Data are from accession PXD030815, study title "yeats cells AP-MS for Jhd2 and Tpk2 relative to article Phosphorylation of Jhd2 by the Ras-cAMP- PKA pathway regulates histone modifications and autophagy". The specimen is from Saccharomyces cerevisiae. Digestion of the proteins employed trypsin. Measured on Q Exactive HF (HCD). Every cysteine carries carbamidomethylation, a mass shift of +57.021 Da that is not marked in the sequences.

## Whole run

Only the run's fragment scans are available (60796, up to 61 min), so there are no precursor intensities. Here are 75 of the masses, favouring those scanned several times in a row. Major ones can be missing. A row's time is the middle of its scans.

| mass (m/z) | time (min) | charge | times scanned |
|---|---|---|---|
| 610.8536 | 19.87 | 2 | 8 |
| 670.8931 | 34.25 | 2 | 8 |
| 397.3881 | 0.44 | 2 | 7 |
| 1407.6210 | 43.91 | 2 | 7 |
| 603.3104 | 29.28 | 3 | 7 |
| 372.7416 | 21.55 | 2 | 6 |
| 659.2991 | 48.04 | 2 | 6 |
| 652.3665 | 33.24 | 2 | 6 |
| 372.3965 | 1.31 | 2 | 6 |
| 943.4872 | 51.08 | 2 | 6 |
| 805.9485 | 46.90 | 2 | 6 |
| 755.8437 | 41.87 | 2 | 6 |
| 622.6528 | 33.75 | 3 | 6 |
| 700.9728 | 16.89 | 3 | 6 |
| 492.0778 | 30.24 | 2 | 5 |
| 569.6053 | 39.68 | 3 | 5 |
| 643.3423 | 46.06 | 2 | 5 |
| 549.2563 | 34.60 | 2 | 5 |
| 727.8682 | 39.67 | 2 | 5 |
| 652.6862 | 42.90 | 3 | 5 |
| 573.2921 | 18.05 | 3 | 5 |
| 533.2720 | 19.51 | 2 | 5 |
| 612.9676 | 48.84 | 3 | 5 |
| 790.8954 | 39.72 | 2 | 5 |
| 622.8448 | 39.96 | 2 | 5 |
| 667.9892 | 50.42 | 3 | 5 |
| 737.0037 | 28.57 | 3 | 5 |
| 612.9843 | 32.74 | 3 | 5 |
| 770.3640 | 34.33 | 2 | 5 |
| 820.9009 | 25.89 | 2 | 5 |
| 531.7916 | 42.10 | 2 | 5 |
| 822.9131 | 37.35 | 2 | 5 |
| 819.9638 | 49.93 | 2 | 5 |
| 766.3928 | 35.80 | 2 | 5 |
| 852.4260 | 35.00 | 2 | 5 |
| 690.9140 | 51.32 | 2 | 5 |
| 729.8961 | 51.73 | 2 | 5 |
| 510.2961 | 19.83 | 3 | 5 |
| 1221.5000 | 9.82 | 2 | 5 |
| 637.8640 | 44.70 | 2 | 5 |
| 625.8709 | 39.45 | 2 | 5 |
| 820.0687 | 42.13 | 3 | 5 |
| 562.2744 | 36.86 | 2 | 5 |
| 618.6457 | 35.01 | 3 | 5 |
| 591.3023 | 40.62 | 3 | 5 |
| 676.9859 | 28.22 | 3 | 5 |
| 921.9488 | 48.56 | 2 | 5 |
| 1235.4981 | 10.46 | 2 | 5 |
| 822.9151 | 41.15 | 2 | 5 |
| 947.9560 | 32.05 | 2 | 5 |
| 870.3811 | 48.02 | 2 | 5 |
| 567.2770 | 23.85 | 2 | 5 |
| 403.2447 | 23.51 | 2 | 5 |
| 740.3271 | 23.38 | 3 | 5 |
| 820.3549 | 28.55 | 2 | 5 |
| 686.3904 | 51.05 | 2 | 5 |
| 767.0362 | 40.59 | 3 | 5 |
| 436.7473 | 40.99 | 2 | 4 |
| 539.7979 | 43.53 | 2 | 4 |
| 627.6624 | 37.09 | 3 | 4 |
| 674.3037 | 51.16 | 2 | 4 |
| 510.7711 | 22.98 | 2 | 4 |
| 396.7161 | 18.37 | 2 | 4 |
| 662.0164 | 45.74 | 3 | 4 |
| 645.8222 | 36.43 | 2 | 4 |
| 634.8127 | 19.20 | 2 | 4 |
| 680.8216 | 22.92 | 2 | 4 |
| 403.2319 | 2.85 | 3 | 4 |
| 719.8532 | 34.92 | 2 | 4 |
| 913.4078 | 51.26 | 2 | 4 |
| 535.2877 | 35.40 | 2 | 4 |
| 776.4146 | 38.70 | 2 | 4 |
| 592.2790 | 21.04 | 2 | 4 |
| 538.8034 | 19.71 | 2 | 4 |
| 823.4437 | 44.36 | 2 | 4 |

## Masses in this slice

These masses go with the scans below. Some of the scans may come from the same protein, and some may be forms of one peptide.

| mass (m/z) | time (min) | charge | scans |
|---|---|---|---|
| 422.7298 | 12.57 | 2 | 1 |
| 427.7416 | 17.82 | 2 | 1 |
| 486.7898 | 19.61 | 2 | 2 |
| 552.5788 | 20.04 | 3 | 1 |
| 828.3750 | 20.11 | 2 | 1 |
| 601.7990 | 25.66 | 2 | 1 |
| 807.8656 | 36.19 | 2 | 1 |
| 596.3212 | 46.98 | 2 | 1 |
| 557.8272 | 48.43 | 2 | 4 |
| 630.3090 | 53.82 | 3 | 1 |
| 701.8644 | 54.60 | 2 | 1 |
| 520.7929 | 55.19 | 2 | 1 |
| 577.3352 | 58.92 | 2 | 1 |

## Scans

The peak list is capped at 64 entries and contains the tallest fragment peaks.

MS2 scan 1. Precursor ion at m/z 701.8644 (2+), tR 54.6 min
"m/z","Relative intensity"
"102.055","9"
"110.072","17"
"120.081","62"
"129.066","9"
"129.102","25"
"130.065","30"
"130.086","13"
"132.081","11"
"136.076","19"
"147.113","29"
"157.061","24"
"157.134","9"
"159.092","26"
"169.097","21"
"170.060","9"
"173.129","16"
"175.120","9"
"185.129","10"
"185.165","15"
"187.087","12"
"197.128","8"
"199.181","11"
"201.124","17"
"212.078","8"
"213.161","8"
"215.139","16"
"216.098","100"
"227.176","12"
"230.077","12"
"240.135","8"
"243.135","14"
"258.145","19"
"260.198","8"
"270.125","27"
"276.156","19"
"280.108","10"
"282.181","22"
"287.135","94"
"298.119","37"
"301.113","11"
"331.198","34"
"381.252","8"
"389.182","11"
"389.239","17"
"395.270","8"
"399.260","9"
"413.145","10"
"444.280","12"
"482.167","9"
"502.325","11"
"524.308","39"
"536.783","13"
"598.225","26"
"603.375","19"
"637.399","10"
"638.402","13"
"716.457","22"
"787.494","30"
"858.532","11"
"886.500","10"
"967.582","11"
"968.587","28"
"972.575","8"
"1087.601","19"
Rank 1: EWDNAALTLIEK
Conf.: 99%
Source protein: Clathrin heavy chain (CHC1, P22137)
Interpreted peaks: 147.113 = y1; 276.156 = y2; 389.239 = y3; 502.325 = y4; 603.375 = y5; 716.457 = y6; 787.494 = y7; 858.532 = y8; 972.575 = y9; 1087.601 = y10; 129.102 = y1-H2O; 130.086 = y1-NH3; 258.145 = y2-H2O; 298.119 = b2-H2O; 413.145 = b3-H2O; 598.225 = b5-H2O; 102.055 = a1; 301.113 = int(DNA); 399.260 = int(ALTL); 159.092 = Imm-W

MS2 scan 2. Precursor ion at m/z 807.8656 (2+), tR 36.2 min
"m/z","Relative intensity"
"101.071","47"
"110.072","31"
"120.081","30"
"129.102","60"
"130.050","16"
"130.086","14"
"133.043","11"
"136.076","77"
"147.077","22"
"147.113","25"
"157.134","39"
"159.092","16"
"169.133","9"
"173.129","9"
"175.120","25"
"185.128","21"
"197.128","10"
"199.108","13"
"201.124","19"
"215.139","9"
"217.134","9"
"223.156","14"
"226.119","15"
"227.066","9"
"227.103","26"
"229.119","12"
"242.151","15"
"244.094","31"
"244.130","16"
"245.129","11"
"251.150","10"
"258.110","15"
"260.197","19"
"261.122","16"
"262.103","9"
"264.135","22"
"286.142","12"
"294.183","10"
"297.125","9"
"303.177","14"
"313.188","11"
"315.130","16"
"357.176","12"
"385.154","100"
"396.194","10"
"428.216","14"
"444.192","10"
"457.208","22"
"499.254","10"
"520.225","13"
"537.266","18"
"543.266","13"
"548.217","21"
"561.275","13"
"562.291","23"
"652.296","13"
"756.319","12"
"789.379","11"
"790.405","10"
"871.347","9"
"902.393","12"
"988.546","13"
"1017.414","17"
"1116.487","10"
Rank 1: ALQDAVDSYDKFDQ
Conf.: 99%
Source protein: Clathrin heavy chain (CHC1, P22137)
Interpreted peaks: 147.077 = y1; 262.103 = y2; 537.266 = y4; 652.296 = y5; 902.393 = y7; 1017.414 = y8; 1116.487 = y9; 185.128 = b2; 313.188 = b3; 428.216 = b4; 499.254 = b5; 130.050 = y1-NH3; 244.094 = y2-H2O; 157.134 = a2; 286.142 = int(DAV); 315.130 = int(QDA); 357.176 = int(LQD); 101.071 = Imm-Q; 120.081 = Imm-F; 136.076 = Imm-Y

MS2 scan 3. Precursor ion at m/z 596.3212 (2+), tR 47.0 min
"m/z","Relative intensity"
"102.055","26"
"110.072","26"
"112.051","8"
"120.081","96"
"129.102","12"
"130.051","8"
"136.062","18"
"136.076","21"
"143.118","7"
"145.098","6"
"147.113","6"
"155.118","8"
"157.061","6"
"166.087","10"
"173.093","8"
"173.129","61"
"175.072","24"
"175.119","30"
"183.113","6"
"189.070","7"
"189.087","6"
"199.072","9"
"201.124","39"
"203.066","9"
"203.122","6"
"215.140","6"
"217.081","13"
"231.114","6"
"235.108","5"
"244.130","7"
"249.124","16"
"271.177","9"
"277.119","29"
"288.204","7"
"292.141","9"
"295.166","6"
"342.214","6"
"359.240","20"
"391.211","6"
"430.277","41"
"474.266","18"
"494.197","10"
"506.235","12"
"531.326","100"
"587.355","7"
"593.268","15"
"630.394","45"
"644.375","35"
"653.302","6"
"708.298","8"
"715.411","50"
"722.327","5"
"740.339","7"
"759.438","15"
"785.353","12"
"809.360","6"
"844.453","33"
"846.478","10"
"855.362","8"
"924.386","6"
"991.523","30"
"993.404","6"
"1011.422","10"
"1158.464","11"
Rank 1: SLFEAGLGLER
Conf.: 98%
Source protein: Clathrin heavy chain (CHC1, P22137)
Interpreted peaks: 175.119 = y1; 474.266 = y4; 587.355 = y5; 644.375 = y6; 715.411 = y7; 844.453 = y8; 991.523 = y9; 201.124 = b2; 183.113 = b2-H2O; 173.129 = a2; 102.055 = Imm-E; 120.081 = Imm-F

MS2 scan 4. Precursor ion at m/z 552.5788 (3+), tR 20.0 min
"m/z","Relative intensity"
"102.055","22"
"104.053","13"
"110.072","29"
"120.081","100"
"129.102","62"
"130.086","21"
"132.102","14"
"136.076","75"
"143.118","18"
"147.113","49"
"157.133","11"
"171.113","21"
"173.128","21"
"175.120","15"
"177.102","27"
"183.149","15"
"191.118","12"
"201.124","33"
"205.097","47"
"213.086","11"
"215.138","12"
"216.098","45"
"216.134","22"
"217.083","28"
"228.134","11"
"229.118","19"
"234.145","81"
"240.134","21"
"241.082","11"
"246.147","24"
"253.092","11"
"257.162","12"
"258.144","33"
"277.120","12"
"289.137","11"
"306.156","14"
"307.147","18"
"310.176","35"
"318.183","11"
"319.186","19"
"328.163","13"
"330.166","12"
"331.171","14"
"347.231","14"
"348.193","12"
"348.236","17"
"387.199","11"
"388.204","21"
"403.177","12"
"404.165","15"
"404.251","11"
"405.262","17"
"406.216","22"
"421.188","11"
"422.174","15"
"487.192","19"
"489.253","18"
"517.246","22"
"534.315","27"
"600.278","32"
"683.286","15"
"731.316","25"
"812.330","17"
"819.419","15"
Rank 1: AYHDLMIEEEDYK
Conf.: 99%
Source protein: Clathrin heavy chain (CHC1, P22137)
Interpreted peaks: 147.113 = y1; 310.176 = y2; 683.286 = y5; 812.330 = y6; 487.192 = b4; 600.278 = b5; 731.316 = b6; 129.102 = y1-H2O; 130.086 = y1-NH3; 102.055 = Imm-E; 104.053 = Imm-M; 110.072 = Imm-H; 136.076 = Imm-Y

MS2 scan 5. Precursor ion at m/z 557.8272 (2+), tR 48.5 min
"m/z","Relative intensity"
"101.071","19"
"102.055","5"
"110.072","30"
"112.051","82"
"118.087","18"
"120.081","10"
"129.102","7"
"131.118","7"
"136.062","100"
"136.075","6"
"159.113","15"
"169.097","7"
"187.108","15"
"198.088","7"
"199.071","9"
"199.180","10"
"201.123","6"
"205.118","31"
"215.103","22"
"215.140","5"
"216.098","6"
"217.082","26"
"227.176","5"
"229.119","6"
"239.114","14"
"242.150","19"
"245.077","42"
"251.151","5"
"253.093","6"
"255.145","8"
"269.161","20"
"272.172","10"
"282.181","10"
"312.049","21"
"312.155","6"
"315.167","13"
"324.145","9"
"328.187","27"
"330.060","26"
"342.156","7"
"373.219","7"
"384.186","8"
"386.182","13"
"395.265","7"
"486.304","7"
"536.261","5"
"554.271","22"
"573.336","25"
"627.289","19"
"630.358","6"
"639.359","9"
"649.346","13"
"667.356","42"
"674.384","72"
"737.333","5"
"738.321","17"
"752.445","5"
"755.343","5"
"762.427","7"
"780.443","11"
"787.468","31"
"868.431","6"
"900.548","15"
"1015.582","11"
Rank 1: VDLLTSLTPR
Conf.: 99%
Source protein: Clathrin heavy chain (CHC1, P22137)
Interpreted peaks: 272.172 = y2; 373.219 = y3; 486.304 = y4; 573.336 = y5; 674.384 = y6; 787.468 = y7; 900.548 = y8; 1015.582 = y9; 215.103 = b2; 328.187 = b3; 255.145 = y2-NH3; 187.108 = a2

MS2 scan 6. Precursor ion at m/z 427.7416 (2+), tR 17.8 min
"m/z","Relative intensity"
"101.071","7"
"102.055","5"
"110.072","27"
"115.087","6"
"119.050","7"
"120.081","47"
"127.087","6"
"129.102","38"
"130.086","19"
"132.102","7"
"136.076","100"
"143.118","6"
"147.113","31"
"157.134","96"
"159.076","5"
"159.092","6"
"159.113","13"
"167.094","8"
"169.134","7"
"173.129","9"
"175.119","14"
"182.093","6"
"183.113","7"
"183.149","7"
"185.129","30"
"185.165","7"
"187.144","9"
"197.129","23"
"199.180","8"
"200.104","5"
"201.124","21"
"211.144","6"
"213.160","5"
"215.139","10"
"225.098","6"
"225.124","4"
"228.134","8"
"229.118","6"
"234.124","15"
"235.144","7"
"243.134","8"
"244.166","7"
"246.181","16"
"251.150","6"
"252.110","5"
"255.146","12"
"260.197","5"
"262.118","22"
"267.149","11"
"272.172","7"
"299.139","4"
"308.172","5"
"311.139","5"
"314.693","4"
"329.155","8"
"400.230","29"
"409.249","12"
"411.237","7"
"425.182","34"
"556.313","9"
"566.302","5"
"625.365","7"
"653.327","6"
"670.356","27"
Rank 1: AINFYVK
Conf.: 99%
Source protein: Clathrin heavy chain (CHC1, P22137)
Interpreted peaks: 147.113 = y1; 246.181 = y2; 409.249 = y3; 556.313 = y4; 670.356 = y5; 185.129 = b2; 129.102 = y1-H2O; 130.086 = y1-NH3; 653.327 = y5-NH3; 157.134 = a2; 228.134 = int(IN); 234.124 = int(NF-CO); 262.118 = int(NF); 311.139 = int(FY); 425.182 = int(NFY); 120.081 = Imm-F; 136.076 = Imm-Y

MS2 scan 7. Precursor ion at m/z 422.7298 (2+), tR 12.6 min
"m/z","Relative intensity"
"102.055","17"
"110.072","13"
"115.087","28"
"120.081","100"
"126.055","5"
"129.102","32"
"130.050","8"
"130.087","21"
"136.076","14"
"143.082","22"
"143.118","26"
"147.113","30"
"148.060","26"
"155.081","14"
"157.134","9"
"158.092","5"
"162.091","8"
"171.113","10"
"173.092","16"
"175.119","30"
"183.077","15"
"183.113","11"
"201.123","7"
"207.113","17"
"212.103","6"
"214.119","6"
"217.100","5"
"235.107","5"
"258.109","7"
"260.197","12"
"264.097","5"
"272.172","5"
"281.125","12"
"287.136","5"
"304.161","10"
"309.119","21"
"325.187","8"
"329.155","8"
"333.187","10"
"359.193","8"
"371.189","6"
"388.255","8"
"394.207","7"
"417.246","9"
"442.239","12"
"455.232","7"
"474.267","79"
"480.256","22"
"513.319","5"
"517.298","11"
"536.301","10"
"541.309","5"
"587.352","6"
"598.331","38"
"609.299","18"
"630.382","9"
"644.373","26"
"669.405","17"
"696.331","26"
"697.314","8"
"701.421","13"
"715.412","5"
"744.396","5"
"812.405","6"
Relative to scan 3, the neutral mass is about 347.18 Da lighter. Recurring here: that scan's y1, y4, y5, y6 and y7.
Rank 1: EAGLGLER
Conf.: 99%
Source protein: Clathrin heavy chain (CHC1, P22137)
Interpreted peaks: 175.119 = y1; 304.161 = y2; 417.246 = y3; 474.267 = y4; 587.352 = y5; 644.373 = y6; 715.412 = y7; 258.109 = b3; 371.189 = b4; 158.092 = y1-NH3; 287.136 = y2-NH3; 183.077 = b2-H2O; 102.055 = a1; 173.092 = a2

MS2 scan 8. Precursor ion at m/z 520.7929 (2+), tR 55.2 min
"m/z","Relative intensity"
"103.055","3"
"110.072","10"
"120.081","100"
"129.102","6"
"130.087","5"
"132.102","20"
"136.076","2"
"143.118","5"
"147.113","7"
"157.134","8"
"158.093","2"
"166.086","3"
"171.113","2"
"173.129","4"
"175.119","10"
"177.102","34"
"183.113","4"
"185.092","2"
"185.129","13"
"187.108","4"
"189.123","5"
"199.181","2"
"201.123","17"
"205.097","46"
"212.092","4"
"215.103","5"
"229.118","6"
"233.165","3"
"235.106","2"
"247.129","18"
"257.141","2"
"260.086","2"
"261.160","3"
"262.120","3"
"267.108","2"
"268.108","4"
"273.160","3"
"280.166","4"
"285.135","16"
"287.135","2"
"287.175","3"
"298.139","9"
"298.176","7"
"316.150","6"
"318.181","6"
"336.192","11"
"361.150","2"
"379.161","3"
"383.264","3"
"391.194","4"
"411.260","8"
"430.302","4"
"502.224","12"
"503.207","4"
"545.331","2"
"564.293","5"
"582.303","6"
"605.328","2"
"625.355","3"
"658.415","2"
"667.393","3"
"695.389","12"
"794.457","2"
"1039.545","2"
Rank 1: FHPSLLVDL
Conf.: 99%
Source protein: Clathrin heavy chain (CHC1, P22137)
Interpreted peaks: 132.102 = y1; 247.129 = y2; 285.135 = b2; 582.303 = b5; 695.389 = b6; 794.457 = b7; 229.118 = y2-H2O; 564.293 = b5-H2O; 257.141 = a2; 667.393 = a6; 280.166 = int(PSL-H2O); 298.176 = int(PSL); 411.260 = int(PSLL); 625.355 = int(PSLLVD); 110.072 = Imm-H; 120.081 = Imm-F

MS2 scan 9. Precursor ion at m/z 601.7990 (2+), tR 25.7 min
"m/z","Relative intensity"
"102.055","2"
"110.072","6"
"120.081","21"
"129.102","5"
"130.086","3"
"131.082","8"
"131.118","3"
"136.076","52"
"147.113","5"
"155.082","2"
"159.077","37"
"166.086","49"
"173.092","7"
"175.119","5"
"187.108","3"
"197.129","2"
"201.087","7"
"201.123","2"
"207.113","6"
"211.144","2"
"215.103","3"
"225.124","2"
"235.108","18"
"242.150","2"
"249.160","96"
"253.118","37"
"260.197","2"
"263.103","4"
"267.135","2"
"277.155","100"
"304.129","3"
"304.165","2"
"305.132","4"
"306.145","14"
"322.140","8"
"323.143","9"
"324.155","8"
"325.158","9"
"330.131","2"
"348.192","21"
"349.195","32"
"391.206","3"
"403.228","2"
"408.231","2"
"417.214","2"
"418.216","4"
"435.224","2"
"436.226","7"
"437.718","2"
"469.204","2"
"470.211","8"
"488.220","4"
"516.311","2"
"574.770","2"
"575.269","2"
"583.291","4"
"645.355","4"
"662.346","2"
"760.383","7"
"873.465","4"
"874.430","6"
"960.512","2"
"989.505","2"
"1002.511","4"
Rank 1: AEELDELVER
Conf.: 90%
Source protein: Clathrin heavy chain (CHC1, P22137)
Interpreted peaks: 175.119 = y1; 304.165 = y2; 403.228 = y3; 516.311 = y4; 645.355 = y5; 760.383 = y6; 873.465 = y7; 1002.511 = y8; 201.087 = b2; 330.131 = b3; 173.092 = a2; 102.055 = Imm-E

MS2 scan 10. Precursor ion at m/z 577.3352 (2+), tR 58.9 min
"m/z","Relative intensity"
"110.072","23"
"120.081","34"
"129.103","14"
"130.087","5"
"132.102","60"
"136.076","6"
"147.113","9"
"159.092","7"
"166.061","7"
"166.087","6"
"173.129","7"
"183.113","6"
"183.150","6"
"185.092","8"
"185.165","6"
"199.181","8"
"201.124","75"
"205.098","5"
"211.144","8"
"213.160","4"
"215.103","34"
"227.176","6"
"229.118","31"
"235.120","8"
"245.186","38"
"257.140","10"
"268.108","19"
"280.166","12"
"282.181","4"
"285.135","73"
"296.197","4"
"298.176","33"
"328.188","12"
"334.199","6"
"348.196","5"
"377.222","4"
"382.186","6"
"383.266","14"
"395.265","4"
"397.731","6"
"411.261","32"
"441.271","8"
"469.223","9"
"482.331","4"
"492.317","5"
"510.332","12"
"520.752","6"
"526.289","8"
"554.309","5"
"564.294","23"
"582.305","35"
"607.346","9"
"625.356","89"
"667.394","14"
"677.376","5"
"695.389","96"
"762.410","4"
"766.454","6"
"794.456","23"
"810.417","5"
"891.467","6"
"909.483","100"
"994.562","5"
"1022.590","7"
Against scan 8, the neutral mass is about 113.08 Da heavier. Recurring here: that scan's b2, b5, b6, b7 and y1.
Rank 1: FHPSLLVDLL
Conf.: 99%
Source protein: Clathrin heavy chain (CHC1, P22137)
Interpreted peaks: 132.102 = y1; 245.186 = y2; 285.135 = b2; 382.186 = b3; 469.223 = b4; 582.305 = b5; 695.389 = b6; 348.196 = b6²⁺; 794.456 = b7; 397.731 = b7²⁺; 909.483 = b8; 227.176 = y2-H2O; 441.271 = y4-H2O; 564.294 = b5-H2O; 677.376 = b6-H2O; 891.467 = b8-H2O; 257.140 = a2; 554.309 = a5; 667.394 = a6; 173.129 = int(SL-CO); 183.113 = int(SL-H2O); 185.092 = int(PS); 185.165 = int(LV-CO); 201.124 = int(SL); 213.160 = int(LV); 215.103 = int(VD); 229.118 = int(DL); 235.120 = int(HP); 280.166 = int(PSL-H2O); 298.176 = int(PSL); 328.188 = int(LVD); 411.261 = int(PSLL); 510.332 = int(PSLLV); 625.356 = int(PSLLVD); 110.072 = Imm-H; 120.081 = Imm-F

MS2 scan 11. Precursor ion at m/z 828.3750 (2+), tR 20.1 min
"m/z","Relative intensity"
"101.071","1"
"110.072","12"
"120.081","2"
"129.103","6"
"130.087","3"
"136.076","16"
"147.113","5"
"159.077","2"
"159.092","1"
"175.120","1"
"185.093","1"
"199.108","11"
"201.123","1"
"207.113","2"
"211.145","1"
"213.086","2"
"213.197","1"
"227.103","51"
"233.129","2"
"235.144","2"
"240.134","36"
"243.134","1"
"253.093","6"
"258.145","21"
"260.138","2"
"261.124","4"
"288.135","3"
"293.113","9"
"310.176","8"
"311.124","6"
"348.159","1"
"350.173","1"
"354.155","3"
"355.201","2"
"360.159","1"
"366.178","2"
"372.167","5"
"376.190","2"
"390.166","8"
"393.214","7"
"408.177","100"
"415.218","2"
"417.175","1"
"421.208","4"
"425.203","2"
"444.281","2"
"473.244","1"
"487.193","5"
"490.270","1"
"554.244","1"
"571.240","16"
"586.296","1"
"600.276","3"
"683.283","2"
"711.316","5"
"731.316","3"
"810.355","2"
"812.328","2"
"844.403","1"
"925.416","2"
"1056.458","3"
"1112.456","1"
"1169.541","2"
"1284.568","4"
Same neutral mass as scan 4, in a different charge state and at about the same time. Shared peaks include that scan's b4, b5, b6, y1, y2, y5 and y6.
Rank 1: AYHDLMIEEEDYK
Conf.: 90%
Source protein: Clathrin heavy chain (CHC1, P22137)
Interpreted peaks: 147.113 = y1; 310.176 = y2; 425.203 = y3; 554.244 = y4; 683.283 = y5; 812.328 = y6; 925.416 = y7; 1056.458 = y8; 1169.541 = y9; 1284.568 = y10; 711.316 = y11²⁺; 372.167 = b3; 487.193 = b4; 600.276 = b5; 731.316 = b6; 844.403 = b7; 129.103 = y1-H2O; 130.087 = y1-NH3; 408.177 = y3-NH3; 354.155 = b3-H2O; 207.113 = a2; 243.134 = int(IE); 253.093 = int(HD); 360.159 = int(DLM); 366.178 = int(HDL); 473.244 = int(DLMI); 110.072 = Imm-H; 136.076 = Imm-Y

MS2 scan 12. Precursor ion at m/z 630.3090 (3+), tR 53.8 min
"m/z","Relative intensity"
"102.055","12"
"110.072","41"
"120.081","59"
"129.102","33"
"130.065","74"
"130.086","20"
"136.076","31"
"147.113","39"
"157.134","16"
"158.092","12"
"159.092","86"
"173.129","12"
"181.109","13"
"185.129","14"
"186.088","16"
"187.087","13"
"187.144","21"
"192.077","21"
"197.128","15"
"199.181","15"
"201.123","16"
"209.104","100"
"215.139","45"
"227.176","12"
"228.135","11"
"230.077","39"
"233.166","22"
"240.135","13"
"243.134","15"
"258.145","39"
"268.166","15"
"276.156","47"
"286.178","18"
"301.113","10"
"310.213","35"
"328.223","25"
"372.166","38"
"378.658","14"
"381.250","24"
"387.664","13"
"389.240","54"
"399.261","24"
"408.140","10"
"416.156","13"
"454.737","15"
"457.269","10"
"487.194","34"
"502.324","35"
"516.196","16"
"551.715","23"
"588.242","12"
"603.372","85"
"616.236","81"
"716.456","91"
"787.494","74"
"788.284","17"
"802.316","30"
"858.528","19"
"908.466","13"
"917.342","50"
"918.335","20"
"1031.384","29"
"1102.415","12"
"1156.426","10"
Against scan 1, this peptide measures about 486.19 Da heavier. The peaks in common include scan 1's y1, y2, y3, y4, y5, y6, y7 and y8.
Rank 1: AHYDEWDNAALTLIEK
Conf.: 99%
Source protein: Clathrin heavy chain (CHC1, P22137)
Interpreted peaks: 147.113 = y1; 276.156 = y2; 389.240 = y3; 502.324 = y4; 603.372 = y5; 716.456 = y6; 787.494 = y7; 858.528 = y8; 209.104 = b2; 372.166 = b3; 487.194 = b4; 616.236 = b5; 802.316 = b6; 917.342 = b7; 1031.384 = b8; 516.196 = b8²⁺; 1102.415 = b9; 551.715 = b9²⁺; 129.102 = y1-H2O; 130.086 = y1-NH3; 258.145 = y2-H2O; 1156.426 = b10-NH3; 181.109 = a2; 588.242 = a5; 157.134 = int(AL-CO); 158.092 = int(NA-CO); 185.129 = int(AL); 186.088 = int(NA); 187.144 = int(LT-CO); 197.128 = int(LT-H2O); 199.181 = int(LI-CO); 215.139 = int(LT); 227.176 = int(LI); 230.077 = int(DN); 243.134 = int(IE); 268.166 = int(ALT-H2O); 286.178 = int(ALT); 301.113 = int(DNA); 310.213 = int(LTL-H2O); 328.223 = int(LTL); 399.261 = int(ALTL); 408.140 = int(YDE); 416.156 = int(HYD); 457.269 = int(TLIE); 102.055 = Imm-E; 110.072 = Imm-H; 136.076 = Imm-Y; 159.092 = Imm-W

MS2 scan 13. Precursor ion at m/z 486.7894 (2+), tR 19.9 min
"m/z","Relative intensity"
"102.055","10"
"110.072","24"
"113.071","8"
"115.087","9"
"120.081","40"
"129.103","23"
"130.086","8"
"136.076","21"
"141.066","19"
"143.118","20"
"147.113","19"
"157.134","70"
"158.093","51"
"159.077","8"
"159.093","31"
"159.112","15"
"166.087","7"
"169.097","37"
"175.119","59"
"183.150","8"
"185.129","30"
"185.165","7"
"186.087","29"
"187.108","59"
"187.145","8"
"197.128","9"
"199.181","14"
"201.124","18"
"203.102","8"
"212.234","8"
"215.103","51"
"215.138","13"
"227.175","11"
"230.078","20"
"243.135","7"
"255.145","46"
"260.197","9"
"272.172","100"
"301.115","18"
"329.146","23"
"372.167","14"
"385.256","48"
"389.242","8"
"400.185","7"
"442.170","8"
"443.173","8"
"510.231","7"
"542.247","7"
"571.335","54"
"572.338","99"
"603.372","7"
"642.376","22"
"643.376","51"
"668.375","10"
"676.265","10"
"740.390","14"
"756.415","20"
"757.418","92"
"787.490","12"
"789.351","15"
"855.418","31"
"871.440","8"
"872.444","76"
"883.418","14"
Rank 1: NAALTLIEK
Conf.: 35%
Source protein: Clathrin heavy chain (CHC1, P22137), if the peptide is right
Interpreted peaks: 147.113 = y1; 389.242 = y3; 603.372 = y5; 787.490 = y7; 186.087 = b2; 129.103 = y1-H2O; 130.086 = y1-NH3; 158.093 = a2; 102.055 = Imm-E

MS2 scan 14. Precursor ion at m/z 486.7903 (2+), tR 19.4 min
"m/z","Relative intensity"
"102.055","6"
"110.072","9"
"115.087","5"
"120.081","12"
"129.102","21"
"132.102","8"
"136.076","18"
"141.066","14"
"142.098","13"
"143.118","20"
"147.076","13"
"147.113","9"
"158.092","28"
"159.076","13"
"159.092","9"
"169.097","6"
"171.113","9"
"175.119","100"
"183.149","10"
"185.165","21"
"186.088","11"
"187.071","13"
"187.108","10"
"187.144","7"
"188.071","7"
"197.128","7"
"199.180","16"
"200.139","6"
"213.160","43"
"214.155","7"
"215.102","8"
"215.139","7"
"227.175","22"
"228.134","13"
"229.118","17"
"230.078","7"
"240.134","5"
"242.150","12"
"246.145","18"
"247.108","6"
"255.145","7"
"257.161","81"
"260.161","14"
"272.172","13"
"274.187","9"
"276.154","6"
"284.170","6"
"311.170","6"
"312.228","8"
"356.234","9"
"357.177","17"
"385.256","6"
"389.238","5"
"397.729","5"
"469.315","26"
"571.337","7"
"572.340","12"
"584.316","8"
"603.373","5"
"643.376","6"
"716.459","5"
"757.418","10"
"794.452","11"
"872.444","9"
Relative to scan 1, this peptide measures about 430.15 Da lighter. The peaks in common include that scan's y1, y2, y3, y5 and y6.
Rank 1: NAALTLIEK
Conf.: 85%
Source protein: Clathrin heavy chain (CHC1, P22137)
Interpreted peaks: 147.113 = y1; 276.154 = y2; 389.238 = y3; 603.373 = y5; 716.459 = y6; 186.088 = b2; 129.102 = y1-H2O; 158.092 = a2; 102.055 = Imm-E

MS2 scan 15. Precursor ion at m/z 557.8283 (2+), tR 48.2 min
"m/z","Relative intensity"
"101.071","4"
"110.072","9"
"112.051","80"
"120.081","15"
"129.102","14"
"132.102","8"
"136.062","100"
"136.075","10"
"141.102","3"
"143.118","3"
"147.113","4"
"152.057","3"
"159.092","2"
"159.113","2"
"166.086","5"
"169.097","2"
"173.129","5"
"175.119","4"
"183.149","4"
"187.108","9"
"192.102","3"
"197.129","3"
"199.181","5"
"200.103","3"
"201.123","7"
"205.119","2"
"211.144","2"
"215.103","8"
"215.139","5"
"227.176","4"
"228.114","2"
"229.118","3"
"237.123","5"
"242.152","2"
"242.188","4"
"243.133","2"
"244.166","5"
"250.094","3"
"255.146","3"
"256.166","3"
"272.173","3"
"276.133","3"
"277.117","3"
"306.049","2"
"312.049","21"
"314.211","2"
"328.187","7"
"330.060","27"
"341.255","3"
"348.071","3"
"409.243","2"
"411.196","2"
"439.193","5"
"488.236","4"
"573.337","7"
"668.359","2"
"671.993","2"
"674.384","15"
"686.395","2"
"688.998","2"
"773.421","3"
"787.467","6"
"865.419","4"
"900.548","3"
Same precursor as scan 5 and at about the same time. Recurring here: scan 5's b2, b3, y2, y5, y6, y7 and y8.
Rank 1: VDLLTSLTPR
Conf.: 90%
Source protein: Clathrin heavy chain (CHC1, P22137)
Interpreted peaks: 175.119 = y1; 272.173 = y2; 573.337 = y5; 674.384 = y6; 787.467 = y7; 900.548 = y8; 215.103 = b2; 328.187 = b3; 255.146 = y2-NH3; 187.108 = a2

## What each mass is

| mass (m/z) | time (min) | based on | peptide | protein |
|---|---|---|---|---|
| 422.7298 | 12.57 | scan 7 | EAGLGLER | CHC1 |
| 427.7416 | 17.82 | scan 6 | AINFYVK | CHC1 |
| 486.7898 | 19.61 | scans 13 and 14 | NAALTLIEK | CHC1 |
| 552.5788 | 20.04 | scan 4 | AYHDLMIEEEDYK | CHC1 |
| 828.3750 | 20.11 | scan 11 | AYHDLMIEEEDYK | CHC1 |
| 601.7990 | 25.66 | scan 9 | AEELDELVER | CHC1 |
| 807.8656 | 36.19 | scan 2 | ALQDAVDSYDKFDQ | CHC1 |
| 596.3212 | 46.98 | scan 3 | SLFEAGLGLER | CHC1 |
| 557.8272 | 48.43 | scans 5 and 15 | VDLLTSLTPR | CHC1 |
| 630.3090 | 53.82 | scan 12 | AHYDEWDNAALTLIEK | CHC1 |
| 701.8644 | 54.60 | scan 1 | EWDNAALTLIEK | CHC1 |
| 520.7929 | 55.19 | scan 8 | FHPSLLVDL | CHC1 |
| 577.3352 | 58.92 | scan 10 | FHPSLLVDLL | CHC1 |

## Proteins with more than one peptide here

- Scans 1, 2, 3, 4, 5, 6, 7, 8, 9, 10, 11, 12, 14 and 15: 12 peptides of Clathrin heavy chain (CHC1, P22137). These scans cover residues 1286-1295, 1307-1317, 1372-1387, 1413-1435 and 1472-1498 of its 1653 residues. Scan 13 may belong here too.